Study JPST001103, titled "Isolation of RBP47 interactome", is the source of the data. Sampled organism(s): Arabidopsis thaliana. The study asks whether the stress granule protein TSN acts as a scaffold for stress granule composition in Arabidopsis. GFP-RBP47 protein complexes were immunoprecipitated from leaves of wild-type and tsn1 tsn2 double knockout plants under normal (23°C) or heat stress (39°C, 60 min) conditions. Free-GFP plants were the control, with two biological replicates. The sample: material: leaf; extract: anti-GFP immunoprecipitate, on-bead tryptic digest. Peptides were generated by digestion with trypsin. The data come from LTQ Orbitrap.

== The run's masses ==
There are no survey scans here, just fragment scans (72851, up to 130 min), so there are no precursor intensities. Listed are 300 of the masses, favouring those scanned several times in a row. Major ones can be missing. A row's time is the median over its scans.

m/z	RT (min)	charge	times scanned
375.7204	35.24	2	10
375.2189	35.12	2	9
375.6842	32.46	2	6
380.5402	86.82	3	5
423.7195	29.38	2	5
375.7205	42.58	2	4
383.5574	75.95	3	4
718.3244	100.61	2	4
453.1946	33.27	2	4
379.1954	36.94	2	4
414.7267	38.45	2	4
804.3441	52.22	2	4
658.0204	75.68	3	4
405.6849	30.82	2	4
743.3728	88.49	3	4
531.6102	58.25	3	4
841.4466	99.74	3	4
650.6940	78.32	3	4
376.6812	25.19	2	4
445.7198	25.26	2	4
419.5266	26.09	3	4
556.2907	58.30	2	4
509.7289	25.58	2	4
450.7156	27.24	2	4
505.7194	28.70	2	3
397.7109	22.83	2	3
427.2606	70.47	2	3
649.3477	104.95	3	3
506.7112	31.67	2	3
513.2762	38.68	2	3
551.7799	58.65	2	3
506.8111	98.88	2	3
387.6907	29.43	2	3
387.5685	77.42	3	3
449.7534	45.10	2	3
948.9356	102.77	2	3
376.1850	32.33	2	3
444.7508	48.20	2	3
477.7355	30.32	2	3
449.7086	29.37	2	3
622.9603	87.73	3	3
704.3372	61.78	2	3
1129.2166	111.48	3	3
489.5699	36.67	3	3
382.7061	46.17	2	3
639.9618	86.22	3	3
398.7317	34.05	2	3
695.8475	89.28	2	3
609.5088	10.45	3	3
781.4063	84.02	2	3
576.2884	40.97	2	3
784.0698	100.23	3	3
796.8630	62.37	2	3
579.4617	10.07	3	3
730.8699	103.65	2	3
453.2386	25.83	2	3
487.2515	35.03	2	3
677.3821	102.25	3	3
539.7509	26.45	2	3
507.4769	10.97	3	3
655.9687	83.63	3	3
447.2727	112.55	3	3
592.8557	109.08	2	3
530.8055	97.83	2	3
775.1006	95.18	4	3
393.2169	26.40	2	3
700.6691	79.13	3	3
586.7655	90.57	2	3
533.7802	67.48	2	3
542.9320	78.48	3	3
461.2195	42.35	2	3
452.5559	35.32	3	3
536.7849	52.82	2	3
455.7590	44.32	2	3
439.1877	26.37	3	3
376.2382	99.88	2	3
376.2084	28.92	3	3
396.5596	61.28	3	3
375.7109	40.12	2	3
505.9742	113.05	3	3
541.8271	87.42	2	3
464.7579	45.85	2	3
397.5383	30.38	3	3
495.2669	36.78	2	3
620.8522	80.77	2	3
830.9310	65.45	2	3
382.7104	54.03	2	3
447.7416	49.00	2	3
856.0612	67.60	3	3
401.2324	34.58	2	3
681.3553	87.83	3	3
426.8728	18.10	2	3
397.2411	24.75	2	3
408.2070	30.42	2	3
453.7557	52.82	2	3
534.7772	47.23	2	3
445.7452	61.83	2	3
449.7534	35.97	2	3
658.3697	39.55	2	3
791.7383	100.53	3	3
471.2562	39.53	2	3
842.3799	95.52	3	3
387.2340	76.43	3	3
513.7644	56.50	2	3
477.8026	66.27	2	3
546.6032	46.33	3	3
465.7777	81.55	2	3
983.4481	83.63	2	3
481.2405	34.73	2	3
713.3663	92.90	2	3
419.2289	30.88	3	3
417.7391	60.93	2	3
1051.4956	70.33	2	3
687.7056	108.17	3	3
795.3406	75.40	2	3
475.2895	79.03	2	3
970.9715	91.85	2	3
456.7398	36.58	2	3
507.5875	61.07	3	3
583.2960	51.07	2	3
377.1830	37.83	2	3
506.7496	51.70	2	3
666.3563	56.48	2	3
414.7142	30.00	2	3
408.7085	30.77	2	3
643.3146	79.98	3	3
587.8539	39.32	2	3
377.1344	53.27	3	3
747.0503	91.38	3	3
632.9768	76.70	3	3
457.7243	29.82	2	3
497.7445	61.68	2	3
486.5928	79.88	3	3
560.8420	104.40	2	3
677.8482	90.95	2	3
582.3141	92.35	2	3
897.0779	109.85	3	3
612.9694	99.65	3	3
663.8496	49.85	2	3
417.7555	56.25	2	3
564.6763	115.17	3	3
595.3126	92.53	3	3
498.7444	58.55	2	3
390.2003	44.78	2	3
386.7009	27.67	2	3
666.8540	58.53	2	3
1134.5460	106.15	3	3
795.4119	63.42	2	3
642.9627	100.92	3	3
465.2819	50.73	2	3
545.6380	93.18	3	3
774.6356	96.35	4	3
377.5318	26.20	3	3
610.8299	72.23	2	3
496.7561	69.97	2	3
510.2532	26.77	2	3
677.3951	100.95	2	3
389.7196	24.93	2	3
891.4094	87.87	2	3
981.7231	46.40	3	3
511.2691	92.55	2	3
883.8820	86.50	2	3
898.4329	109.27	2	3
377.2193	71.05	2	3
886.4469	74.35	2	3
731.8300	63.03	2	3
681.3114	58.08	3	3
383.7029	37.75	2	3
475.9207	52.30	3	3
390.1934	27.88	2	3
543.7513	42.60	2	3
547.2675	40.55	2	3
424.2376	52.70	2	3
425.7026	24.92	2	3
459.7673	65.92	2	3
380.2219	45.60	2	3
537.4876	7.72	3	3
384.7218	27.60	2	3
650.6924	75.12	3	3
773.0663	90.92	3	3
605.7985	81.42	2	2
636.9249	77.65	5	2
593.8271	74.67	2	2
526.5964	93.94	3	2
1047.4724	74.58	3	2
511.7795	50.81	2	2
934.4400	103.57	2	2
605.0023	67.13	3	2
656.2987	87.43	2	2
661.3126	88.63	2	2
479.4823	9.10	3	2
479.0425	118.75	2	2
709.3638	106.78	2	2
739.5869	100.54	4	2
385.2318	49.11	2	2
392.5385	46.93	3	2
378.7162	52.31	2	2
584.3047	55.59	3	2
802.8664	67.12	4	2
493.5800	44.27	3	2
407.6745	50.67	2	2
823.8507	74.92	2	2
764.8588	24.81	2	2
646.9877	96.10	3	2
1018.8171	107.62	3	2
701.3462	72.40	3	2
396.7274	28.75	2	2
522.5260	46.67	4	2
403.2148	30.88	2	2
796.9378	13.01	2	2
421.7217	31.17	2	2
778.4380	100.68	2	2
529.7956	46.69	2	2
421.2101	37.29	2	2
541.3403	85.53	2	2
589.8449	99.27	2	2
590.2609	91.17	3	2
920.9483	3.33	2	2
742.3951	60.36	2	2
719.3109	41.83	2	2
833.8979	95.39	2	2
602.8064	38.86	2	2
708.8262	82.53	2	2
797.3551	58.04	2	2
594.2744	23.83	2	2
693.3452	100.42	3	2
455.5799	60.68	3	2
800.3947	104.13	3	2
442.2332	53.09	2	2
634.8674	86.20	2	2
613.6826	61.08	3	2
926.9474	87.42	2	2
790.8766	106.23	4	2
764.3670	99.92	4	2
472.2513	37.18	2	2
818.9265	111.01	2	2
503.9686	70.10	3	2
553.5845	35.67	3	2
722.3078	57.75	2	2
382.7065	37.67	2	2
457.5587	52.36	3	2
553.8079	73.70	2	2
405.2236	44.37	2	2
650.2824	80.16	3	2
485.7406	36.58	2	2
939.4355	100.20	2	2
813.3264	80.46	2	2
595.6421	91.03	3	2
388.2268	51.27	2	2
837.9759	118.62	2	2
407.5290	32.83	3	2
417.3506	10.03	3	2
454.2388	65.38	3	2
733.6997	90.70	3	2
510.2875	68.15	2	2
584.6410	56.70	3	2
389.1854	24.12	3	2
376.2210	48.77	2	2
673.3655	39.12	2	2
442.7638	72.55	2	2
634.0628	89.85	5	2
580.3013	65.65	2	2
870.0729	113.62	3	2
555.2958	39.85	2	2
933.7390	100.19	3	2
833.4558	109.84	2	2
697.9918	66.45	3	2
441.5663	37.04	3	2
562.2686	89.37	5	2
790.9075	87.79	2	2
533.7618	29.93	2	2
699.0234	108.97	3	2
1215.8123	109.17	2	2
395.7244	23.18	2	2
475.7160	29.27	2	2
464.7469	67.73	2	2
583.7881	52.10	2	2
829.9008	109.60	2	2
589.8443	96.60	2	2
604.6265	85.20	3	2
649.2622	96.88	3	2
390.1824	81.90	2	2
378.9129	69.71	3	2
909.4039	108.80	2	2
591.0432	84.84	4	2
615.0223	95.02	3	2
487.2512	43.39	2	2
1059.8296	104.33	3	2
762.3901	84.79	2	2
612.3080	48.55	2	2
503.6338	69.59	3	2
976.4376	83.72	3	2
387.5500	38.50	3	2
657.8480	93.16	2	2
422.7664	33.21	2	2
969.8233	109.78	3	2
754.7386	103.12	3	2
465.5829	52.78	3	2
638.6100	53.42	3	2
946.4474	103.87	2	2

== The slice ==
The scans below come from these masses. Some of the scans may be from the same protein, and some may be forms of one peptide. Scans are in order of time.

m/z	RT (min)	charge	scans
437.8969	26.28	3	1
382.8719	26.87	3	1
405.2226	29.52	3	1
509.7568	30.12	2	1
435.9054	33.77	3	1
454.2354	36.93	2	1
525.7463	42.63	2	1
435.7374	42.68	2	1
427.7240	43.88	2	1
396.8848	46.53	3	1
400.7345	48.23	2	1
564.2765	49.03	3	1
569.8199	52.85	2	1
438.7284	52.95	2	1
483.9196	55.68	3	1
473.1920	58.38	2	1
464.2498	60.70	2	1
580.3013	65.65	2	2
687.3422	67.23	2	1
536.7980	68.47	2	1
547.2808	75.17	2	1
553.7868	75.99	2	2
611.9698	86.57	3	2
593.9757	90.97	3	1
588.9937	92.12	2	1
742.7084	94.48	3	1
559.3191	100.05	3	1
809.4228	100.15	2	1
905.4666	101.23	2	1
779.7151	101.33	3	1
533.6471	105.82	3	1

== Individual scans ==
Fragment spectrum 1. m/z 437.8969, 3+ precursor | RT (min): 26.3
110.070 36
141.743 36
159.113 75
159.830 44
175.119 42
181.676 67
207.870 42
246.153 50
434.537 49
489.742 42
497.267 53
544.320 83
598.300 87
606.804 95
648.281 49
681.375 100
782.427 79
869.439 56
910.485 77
First choice: VSNTQTHQVAAR, probability 0.99
Peak identities: 110.070 (imm(H)), 159.113 (a2), 175.119 (y1), 246.153 (y2), 497.267 (y9-H2O²⁺), 544.320 (y5), 598.300 (y11-NH3²⁺), 606.804 (y11²⁺), 681.375 (y6), 782.427 (y7), 910.485 (y8)

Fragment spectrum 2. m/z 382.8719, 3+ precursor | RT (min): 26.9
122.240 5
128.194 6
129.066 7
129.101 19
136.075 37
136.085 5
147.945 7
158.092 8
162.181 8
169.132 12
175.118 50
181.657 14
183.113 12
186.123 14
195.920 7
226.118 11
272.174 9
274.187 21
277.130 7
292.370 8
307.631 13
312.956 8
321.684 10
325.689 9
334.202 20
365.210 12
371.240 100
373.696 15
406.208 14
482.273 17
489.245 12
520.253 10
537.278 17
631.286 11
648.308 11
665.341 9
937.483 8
First choice: KNYNQQPVR, probability 0.99
Peak identities: 136.075 (imm(Y)), 158.092 (y1-NH3), 175.118 (y1), 186.123 (y3²⁺), 226.118 (b2-NH3), 274.187 (y2), 371.240 (y3), 406.208 (b3), 482.273 (y4-NH3), 520.253 (b4), 631.286 (b5-NH3), 648.308 (b5)

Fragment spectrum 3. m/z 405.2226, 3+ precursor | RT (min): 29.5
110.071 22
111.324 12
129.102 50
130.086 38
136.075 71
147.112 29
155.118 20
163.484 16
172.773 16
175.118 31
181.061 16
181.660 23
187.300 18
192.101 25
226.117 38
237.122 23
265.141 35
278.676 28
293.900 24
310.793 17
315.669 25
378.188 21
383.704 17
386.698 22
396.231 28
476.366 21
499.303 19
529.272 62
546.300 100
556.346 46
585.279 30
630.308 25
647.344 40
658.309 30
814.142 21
First choice: RKEDEPQLAK, probability 0.90
Peak identities: 129.102 (y1-H2O), 130.086 (y1-NH3), 147.112 (y1), 265.141 (b4²⁺), 278.676 (y5²⁺), 378.188 (b6²⁺), 396.231 (b3-H2O), 529.272 (b4), 556.346 (y5), 658.309 (b5)

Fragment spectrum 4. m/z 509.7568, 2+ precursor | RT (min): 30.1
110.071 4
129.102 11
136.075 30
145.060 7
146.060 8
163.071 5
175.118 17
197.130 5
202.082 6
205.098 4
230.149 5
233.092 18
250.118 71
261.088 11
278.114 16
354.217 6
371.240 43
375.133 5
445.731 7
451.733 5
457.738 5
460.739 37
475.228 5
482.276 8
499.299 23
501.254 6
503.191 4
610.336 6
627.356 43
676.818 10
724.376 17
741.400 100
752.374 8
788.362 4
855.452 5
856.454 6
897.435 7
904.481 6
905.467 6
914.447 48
Relative to scan 2, the neutral mass is about 128.09 Da lighter. Shared peaks include scan 2's y1 and y3. Moved by the same mass: that scan's b3 to 278.114 (b2 here).
First choice: NYNQQPVR, probability 0.99
Peak identities: 136.075 (imm(Y)), 175.118 (y1), 197.130 (int(PV)), 250.118 (a2), 261.088 (b2-NH3), 278.114 (b2), 354.217 (y3-NH3), 371.240 (y3), 375.133 (b3-NH3), 482.276 (y4-NH3), 499.299 (y4), 503.191 (b4-NH3), 610.336 (y5-NH3), 627.356 (y5), 724.376 (y6-NH3), 741.400 (y6)

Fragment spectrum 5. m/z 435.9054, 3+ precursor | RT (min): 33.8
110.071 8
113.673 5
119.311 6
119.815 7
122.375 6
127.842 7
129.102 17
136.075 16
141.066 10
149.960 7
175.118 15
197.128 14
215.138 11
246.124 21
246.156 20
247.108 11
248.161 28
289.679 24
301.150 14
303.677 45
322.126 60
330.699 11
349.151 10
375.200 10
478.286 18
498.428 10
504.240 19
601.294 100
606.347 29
First choice: LRHAQVPEEAR, probability 0.99
Peak identities: 110.071 (imm(H)), 175.118 (y1), 197.128 (int(VP)), 246.156 (y2), 301.150 (y5²⁺), 303.677 (b5²⁺), 375.200 (y3), 478.286 (b4), 504.240 (y4), 601.294 (y5), 606.347 (b5)

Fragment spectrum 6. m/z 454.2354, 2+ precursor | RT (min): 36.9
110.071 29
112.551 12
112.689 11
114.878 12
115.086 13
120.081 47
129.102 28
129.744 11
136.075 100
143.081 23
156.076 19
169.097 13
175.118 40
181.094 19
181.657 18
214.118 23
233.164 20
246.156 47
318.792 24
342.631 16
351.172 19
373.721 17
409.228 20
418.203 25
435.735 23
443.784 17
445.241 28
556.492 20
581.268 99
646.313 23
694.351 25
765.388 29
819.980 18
First choice: AAAIYGDAR, probability 0.99
Peak identities: 115.086 (a2), 136.075 (imm(Y)), 143.081 (b2), 175.118 (y1), 214.118 (b3), 246.156 (y2), 418.203 (y4), 581.268 (y5), 694.351 (y6), 765.388 (y7)

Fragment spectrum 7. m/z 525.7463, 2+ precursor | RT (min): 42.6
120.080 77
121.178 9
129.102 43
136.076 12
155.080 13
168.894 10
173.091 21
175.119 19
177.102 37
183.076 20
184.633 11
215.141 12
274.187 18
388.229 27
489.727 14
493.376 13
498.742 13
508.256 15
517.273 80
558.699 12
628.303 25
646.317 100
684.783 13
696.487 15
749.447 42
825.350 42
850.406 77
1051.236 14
First choice: EAGFEENVR, probability 0.99
Peak identities: 120.080 (imm(F)), 173.091 (a2), 175.119 (y1), 183.076 (b2-H2O), 274.187 (y2), 388.229 (y3), 517.273 (y4), 628.303 (y5-H2O), 646.317 (y5), 850.406 (y7)

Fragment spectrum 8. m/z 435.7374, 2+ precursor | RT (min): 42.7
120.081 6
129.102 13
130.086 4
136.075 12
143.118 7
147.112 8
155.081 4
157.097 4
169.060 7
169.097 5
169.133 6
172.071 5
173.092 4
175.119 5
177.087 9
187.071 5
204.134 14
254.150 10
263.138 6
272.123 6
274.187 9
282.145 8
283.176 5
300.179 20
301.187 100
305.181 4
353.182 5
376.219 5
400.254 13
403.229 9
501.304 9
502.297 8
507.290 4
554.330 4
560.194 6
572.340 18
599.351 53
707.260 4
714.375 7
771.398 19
First choice: VGDPVEVR, probability 0.99
Peak identities: 129.102 (a2), 157.097 (b2), 175.119 (y1), 272.123 (b3), 274.187 (y2), 300.179 (y5²⁺), 403.229 (y3), 502.297 (y4), 599.351 (y5), 714.375 (y6), 771.398 (y7)

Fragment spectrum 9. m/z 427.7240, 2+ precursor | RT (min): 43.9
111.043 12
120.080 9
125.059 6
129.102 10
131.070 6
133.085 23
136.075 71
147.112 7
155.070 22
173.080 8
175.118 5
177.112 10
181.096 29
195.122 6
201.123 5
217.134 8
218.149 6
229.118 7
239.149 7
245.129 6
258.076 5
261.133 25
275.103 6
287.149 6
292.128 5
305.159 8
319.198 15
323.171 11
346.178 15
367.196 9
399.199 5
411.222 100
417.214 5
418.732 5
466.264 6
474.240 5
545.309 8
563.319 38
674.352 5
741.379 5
First choice: YQPFTAK, probability 0.98
Peak identities: 120.080 (imm(F)), 129.102 (y1-H2O), 136.075 (imm(Y)), 147.112 (y1), 201.123 (y2-NH3), 218.149 (y2), 275.103 (b2-NH3), 292.128 (b2), 319.198 (y3), 346.178 (int(PFT)), 417.214 (int(PFTA)), 466.264 (y4), 545.309 (y5-H2O), 563.319 (y5), 674.352 (y6-NH3)

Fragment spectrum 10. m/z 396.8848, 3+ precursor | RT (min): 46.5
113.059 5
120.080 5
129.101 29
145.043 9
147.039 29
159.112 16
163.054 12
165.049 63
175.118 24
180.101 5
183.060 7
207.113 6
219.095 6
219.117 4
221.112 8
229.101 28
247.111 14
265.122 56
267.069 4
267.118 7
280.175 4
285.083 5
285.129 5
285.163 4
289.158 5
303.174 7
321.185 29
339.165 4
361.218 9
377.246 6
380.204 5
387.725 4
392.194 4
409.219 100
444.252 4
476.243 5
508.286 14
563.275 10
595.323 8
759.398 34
First choice: LGMKPVSDVSR, probability 0.95
Peak identities: 175.118 (y1), 207.113 (b4-NH3²⁺), 361.218 (y3), 380.204 (y7²⁺), 444.252 (y8²⁺), 476.243 (y4), 563.275 (y5), 759.398 (y7)

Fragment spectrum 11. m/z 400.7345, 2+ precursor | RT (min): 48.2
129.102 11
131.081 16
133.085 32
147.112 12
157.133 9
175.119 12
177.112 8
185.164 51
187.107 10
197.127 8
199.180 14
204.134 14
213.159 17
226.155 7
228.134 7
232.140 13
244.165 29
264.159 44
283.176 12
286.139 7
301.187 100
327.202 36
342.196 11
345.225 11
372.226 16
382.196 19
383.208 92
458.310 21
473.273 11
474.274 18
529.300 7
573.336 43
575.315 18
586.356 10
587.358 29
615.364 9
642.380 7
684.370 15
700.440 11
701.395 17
First choice: VQDLLGR, probability 0.95
Peak identities: 175.119 (y1), 228.134 (b2), 232.140 (y2), 342.196 (y6-H2O²⁺), 345.225 (y3), 458.310 (y4), 573.336 (y5), 684.370 (y6-NH3), 701.395 (y6)
Likely co-fragmented peptide: VIITAPGK, 2+, precursor 399.76. Ions: 147.112 (y1), 204.134 (y2), 213.159 (b2), 301.187 (y3), 372.226 (y4), 473.273 (y5), 586.356 (y6)

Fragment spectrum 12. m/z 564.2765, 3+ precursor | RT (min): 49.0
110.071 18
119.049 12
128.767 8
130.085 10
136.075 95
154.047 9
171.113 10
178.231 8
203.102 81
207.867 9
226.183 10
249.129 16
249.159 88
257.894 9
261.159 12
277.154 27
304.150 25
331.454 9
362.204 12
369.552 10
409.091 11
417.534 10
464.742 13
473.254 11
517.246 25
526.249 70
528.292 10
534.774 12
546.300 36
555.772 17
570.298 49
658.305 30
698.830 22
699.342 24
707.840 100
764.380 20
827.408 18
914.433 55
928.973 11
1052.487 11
First choice: YLVTYHSQEPSNPR, probability 0.99
Peak identities: 110.071 (imm(H)), 136.075 (imm(Y)), 249.159 (a2), 277.154 (b2), 517.246 (y9-H2O²⁺), 526.249 (y9²⁺), 570.298 (y5), 658.305 (y11²⁺), 698.830 (y12-H2O²⁺), 699.342 (y6), 707.840 (y12²⁺), 764.380 (y13²⁺), 827.408 (y7), 914.433 (y8)

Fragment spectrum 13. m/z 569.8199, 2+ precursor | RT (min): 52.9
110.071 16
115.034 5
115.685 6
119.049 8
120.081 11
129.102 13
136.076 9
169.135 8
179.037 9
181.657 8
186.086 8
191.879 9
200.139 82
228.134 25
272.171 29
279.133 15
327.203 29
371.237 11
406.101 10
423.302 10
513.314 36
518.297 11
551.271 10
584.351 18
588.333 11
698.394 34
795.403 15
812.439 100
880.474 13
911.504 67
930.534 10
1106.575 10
First choice: NLVNNAAAVPR, probability 0.99
Peak identities: 186.086 (int(NA)), 200.139 (a2), 228.134 (b2), 272.171 (y2), 327.203 (b3), 371.237 (y3), 513.314 (y5), 584.351 (y6), 698.394 (y7), 795.403 (y8-NH3), 812.439 (y8), 911.504 (y9)

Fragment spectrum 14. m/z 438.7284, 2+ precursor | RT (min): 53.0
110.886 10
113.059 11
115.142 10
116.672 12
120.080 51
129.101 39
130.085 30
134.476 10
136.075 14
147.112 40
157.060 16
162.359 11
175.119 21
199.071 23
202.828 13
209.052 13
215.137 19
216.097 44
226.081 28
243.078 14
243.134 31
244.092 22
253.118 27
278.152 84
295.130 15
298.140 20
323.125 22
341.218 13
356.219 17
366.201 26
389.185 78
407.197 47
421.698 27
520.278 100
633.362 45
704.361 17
First choice: NELIEMK, probability 0.90
Peak identities: 129.101 (y1-H2O), 130.085 (y1-NH3), 147.112 (y1), 215.137 (int(EL-CO)), 216.097 (a2), 226.081 (b2-H2O), 243.134 (int(EL)), 244.092 (b2), 278.152 (y2), 356.219 (int(ELI)), 389.185 (y3-H2O), 407.197 (y3), 520.278 (y4), 633.362 (y5)

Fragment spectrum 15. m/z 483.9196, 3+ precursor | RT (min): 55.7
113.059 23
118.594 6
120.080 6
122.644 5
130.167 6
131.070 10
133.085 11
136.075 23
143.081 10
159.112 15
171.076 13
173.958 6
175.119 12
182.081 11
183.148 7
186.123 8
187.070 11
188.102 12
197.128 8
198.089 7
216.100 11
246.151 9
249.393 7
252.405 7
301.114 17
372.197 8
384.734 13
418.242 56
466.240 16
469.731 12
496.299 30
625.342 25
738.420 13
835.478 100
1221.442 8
First choice: NTGENVPLEHIAR, probability 0.99
Peak identities: 175.119 (y1), 187.070 (int(GE)), 188.102 (a2), 197.128 (int(VP)), 198.089 (b2-H2O), 216.100 (b2), 301.114 (int(GEN)), 418.242 (y7²⁺), 496.299 (y4), 625.342 (y5), 738.420 (y6), 835.478 (y7)

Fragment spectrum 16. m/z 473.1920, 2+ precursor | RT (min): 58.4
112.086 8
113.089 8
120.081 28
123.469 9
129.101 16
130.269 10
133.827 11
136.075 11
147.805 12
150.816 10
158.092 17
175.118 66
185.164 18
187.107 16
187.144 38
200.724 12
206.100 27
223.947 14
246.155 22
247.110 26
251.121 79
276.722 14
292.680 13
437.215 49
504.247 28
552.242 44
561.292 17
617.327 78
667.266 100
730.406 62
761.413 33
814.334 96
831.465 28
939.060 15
First choice: MFDDFDR, probability 0.99
Peak identities: 112.086 (imm(R-NH3)), 120.081 (imm(F)), 158.092 (y1-NH3), 175.118 (y1), 251.121 (a2), 437.215 (y3), 552.242 (y4), 667.266 (y5), 814.334 (y6)

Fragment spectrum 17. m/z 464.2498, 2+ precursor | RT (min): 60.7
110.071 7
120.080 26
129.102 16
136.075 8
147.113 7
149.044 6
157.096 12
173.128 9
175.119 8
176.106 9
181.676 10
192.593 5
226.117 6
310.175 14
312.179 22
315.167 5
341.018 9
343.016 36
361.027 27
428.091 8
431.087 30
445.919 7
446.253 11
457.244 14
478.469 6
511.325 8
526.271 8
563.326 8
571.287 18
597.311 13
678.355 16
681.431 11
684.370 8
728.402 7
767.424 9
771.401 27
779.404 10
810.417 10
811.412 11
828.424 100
First choice: VGSLNFYK, probability 0.99
Peak identities: 120.080 (imm(F)), 129.102 (a2), 136.075 (imm(Y)), 147.113 (y1), 157.096 (b2), 226.117 (b3-H2O), 310.175 (y2), 315.167 (int(SLN)), 457.244 (y3), 571.287 (y4), 684.370 (y5), 771.401 (y6), 810.417 (y7-H2O), 828.424 (y7)
Likely co-fragmented peptide: KLAPTIGIAVDHR, 3+, precursor 464.28. Ions: 175.119 (y1), 312.179 (y2), 511.325 (b5), 526.271 (y4), 597.311 (y5), 681.431 (b7)

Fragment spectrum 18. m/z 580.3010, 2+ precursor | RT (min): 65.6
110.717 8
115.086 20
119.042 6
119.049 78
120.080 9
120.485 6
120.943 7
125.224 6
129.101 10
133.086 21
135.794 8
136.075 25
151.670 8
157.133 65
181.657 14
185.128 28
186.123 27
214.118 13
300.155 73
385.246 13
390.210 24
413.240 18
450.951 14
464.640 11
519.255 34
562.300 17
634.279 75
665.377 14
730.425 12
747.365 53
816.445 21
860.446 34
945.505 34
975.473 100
First choice: AIDLIDEAGSR, probability 0.99
Peak identities: 157.133 (a2), 185.128 (b2), 300.155 (b3), 385.246 (a4), 390.210 (y4), 413.240 (b4), 519.255 (y5), 634.279 (y6), 747.365 (y7), 860.446 (y8), 975.473 (y9)

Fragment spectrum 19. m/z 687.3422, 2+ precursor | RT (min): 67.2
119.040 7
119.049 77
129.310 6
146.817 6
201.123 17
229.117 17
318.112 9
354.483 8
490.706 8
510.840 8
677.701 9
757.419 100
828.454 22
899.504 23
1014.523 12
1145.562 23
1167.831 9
First choice: VEMDAAPGVDLTR, probability 0.90
Peak identities: 201.123 (a2), 229.117 (b2), 318.112 (int(MDA)), 757.419 (y7), 828.454 (y8), 899.504 (y9), 1014.523 (y10), 1145.562 (y11)

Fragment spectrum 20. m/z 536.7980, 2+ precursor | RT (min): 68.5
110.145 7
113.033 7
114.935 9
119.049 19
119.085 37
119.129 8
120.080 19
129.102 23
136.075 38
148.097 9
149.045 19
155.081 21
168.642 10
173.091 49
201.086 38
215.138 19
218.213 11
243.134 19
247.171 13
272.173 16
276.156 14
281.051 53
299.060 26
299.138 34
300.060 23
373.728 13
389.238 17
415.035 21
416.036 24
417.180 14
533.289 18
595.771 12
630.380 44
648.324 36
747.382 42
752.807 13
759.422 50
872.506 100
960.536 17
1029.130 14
First choice: AELEIQLEK, probability 0.99
Peak identities: 129.102 (y1-H2O), 173.091 (a2), 201.086 (b2), 276.156 (y2), 389.238 (y3), 630.380 (y5), 759.422 (y6), 872.506 (y7)

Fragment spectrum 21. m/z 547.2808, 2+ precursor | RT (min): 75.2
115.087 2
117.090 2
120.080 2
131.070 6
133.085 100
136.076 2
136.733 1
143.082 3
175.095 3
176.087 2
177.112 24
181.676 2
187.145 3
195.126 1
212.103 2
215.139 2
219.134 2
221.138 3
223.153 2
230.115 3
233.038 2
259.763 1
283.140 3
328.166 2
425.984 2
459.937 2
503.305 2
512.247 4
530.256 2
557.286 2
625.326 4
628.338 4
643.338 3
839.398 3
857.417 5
First choice: AASAAGTIMTLS, probability 0.90
Peak identities: 115.087 (a2), 143.082 (b2), 212.103 (b3-H2O), 219.134 (y2), 230.115 (b3), 283.140 (b4-H2O), 512.247 (b7-H2O), 530.256 (b7), 625.326 (b8-H2O), 643.338 (b8), 857.417 (b10-H2O)

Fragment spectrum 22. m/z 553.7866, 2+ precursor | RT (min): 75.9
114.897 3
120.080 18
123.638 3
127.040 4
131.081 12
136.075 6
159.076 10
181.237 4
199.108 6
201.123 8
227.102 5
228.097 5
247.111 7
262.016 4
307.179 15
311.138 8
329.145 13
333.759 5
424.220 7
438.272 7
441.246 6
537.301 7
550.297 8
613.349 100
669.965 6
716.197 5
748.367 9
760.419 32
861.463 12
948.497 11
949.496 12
First choice: SASTFPLRPM, probability 0.99
Peak identities: 120.080 (imm(F)), 131.081 (a2), 159.076 (b2), 228.097 (b3-H2O), 247.111 (y2), 307.179 (y5²⁺), 329.145 (b4-H2O), 613.349 (y5), 760.419 (y6), 861.463 (y7), 948.497 (y8), 949.496 (y8 iso1)

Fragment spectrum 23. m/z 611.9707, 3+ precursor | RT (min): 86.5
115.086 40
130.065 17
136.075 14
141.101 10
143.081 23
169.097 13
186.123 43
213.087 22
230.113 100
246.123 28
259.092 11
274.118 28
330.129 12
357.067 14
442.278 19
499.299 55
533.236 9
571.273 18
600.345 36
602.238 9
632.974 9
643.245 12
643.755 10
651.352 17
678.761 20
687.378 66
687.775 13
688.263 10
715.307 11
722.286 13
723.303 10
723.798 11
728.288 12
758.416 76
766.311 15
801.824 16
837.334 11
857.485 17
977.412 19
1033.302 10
First choice: SWATSSVEEVASTGPGIR, probability 0.90
Peak identities: 246.123 (a2), 274.118 (b2), 442.278 (y4), 499.299 (y5), 533.236 (b5), 600.345 (y6), 687.378 (y7), 758.416 (y8), 857.485 (y9)

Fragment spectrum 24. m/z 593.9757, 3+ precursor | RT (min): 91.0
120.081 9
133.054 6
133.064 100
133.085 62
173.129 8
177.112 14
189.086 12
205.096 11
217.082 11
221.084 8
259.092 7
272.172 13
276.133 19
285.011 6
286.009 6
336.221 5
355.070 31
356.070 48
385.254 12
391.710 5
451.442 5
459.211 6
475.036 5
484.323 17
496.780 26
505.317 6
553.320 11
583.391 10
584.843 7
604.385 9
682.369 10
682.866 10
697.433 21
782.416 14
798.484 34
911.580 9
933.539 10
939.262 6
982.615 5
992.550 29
First choice: SESLEEIPIHDELIR, probability 0.90
Peak identities: 189.086 (a2), 217.082 (b2), 391.710 (y6²⁺), 496.780 (y8²⁺), 553.320 (y9²⁺), 682.369 (y11²⁺), 682.866 (y11²⁺ iso1), 782.416 (y6), 992.550 (y8)

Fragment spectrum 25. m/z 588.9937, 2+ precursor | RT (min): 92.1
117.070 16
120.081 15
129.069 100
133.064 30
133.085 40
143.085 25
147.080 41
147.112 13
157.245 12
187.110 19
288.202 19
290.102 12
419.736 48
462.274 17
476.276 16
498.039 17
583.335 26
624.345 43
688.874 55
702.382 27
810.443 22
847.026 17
First choice: no confident match

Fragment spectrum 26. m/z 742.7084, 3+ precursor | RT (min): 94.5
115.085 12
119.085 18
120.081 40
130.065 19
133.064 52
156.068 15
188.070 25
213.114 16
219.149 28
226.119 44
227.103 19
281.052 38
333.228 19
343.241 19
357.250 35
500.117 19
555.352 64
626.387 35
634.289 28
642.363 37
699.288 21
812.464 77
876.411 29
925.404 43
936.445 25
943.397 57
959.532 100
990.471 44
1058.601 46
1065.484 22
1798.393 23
First choice: EDSQKEPEPQVFWAPTPLK, probability 0.90
Peak identities: 120.081 (imm(F)), 226.119 (int(PQ)), 227.103 (int(EP)), 357.250 (y3), 555.352 (y5), 626.387 (y6), 634.289 (b11²⁺), 642.363 (y11²⁺), 699.288 (b6-H2O), 812.464 (y7), 943.397 (b8), 959.532 (y8), 1058.601 (y9)

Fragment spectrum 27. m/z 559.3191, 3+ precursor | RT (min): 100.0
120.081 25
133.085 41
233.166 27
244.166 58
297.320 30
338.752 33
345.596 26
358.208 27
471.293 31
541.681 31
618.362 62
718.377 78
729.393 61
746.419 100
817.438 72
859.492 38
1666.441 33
First choice: IFKDDVVIQFINPK, probability 0.99
Peak identities: 120.081 (imm(F)), 233.166 (a2), 244.166 (y2), 358.208 (y3), 471.293 (y4), 618.362 (y5), 718.377 (b6), 729.393 (y6-NH3), 746.419 (y6), 817.438 (b7)

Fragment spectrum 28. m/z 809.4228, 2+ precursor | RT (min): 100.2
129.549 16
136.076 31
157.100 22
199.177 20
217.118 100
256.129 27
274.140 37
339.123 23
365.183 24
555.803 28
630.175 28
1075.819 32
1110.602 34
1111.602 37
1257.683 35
First choice: NPNRPIASFIFSGPT, probability 0.90
Peak identities: 217.118 (y2), 256.129 (y3-H2O), 274.140 (y3), 555.803 (b10²⁺), 1110.602 (b10), 1111.602 (b10 iso1), 1257.683 (b11)

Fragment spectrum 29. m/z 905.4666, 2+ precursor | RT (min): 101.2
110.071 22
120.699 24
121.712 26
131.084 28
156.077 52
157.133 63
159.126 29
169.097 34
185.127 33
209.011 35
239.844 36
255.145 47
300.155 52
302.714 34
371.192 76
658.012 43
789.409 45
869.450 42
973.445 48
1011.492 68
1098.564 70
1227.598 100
First choice: ALADLVESADSGDVLVVH, probability 0.85
Peak identities: 110.071 (imm(H)), 156.077 (y1), 157.133 (a2), 185.127 (b2), 255.145 (y2), 300.155 (int(LAD)), 371.192 (b4), 1011.492 (y10), 1098.564 (y11), 1227.598 (y12)

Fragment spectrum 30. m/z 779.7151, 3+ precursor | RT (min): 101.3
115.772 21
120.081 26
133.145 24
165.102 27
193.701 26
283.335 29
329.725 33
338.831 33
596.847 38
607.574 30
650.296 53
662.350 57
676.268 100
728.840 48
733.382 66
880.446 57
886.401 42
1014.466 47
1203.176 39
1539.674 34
First choice: RDEGSMPIQNTNLFAALDTSR at M+1, probability 0.90
Peak identities: 120.081 (imm(F)), 662.350 (y6), 676.268 (b6), 728.840 (b13²⁺), 733.382 (y7), 880.446 (y8), 886.401 (b8), 1014.466 (b9)

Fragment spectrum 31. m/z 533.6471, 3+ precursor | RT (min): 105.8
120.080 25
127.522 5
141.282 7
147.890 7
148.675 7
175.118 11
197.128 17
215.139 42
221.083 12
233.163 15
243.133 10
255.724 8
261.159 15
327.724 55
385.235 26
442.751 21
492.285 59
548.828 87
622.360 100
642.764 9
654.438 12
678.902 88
First choice: EIIFLVDDIPIRR, probability 0.99
Peak identities: 120.080 (imm(F)), 175.118 (y1), 215.139 (a2), 233.163 (int(IF-CO)), 243.133 (b2), 261.159 (int(IF)), 327.724 (y5²⁺), 385.235 (y6²⁺), 442.751 (y7²⁺), 492.285 (y8²⁺), 548.828 (y9²⁺), 622.360 (y10²⁺), 654.438 (y5), 678.902 (y11²⁺)

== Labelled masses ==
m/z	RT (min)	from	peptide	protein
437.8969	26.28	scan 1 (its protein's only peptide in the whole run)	VSNTQTHQVAAR	Pre-mRNA-splicing factor (B3H6J5) (rests on one peptide)
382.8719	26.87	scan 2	KNYNQQPVR	F4D11.190
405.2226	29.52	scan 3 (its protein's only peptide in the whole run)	RKEDEPQLAK	CSN5A (rests on one peptide)
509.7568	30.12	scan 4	NYNQQPVR	F4D11.190
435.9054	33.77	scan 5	LRHAQVPEEAR	CLPC1
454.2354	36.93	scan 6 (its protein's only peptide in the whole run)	AAAIYGDAR	SH3P3 (rests on one peptide)
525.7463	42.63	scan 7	EAGFEENVR	Mitochondrial ATP synthase D chain-related protein (Q682E1)
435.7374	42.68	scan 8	VGDPVEVR	HSP70-14 (or a close relative)
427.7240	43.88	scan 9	YQPFTAK	XTH32
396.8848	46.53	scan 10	LGMKPVSDVSR	At1g33040
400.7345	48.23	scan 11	VQDLLGR	BXL1
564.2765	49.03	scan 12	YLVTYHSQEPSNPR	TIF3B1
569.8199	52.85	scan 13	NLVNNAAAVPR	BXL1
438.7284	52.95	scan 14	NELIEMK	-
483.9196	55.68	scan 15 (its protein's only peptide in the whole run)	NTGENVPLEHIAR	TIF3K1 (rests on one peptide)
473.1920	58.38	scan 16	MFDDFDR	TIF3B1
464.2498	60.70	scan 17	VGSLNFYK	XTH32
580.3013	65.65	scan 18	AIDLIDEAGSR	CLPC1 (or a close relative)
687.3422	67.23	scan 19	VEMDAAPGVDLTR	-
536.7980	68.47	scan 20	AELEIQLEK	CIP1
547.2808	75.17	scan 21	AASAAGTIMTLS	GLO1 (or a close relative)
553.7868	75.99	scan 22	SASTFPLRPM	XTH32
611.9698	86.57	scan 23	SWATSSVEEVASTGPGIR	GLO1 (or a close relative)
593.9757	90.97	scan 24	SESLEEIPIHDELIR	Mitochondrial ATP synthase D chain-related protein (Q682E1)
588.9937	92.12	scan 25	unlabelled	-
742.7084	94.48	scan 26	EDSQKEPEPQVFWAPTPLK	F4D11.190
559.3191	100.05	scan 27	IFKDDVVIQFINPK	At1g73230 (or a close relative)
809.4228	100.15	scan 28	NPNRPIASFIFSGPT	CLPC1 (or a close relative)
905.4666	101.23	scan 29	ALADLVESADSGDVLVVH	AMC4
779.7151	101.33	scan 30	RDEGSMPIQNTNLFAALDTSR at M+1	F4D11.190
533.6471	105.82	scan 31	EIIFLVDDIPIRR	XTH32

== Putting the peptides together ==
- Scans 2, 4, 26 and 30: 4 peptides of Uncharacterized protein AT4g32610 (F4D11.190, O65538). These scans cover residues 8-28, 46-64 and 307-315 of its 557 residues.
- Scans 5, 18 and 28: 3 peptides of Chaperone protein ClpC1, chloroplastic (CLPC1, Q9FI56). These scans cover residues 485-495, 498-508 and 633-647 of its 929 residues. 2 of the peptides could also come from a close relative.
- Scans 7 and 24: 2 peptides of Mitochondrial ATP synthase D chain-related protein (At2g38580, Q682E1). These scans cover residues 102-110 and 384-398 of its 482 residues.
- Scans 9, 17, 22 and 31: 4 peptides of Probable xyloglucan endotransglucosylase/hydrolase protein 32 (XTH32, Q9SJL9). These scans cover residues 38-45, 176-188, 193-202 and 227-233 of its 299 residues.
- Scans 11 and 13: 2 peptides of Beta-D-xylosidase 1 (BXL1, Q9FGY1). These scans cover residues 60-66 and 75-85 of its 774 residues.
- Scans 12 and 16: 2 peptides of Eukaryotic translation initiation factor 3 subunit B (TIF3B1, Q9C5Z1). These scans cover residues 140-146 and 263-276 of its 712 residues.
- Scans 21 and 23: 2 peptides of Glycolate oxidase 1 (GLO1, Q9LRR9). These scans cover residues 95-124 of its 367 residues. Each could also come from a close relative.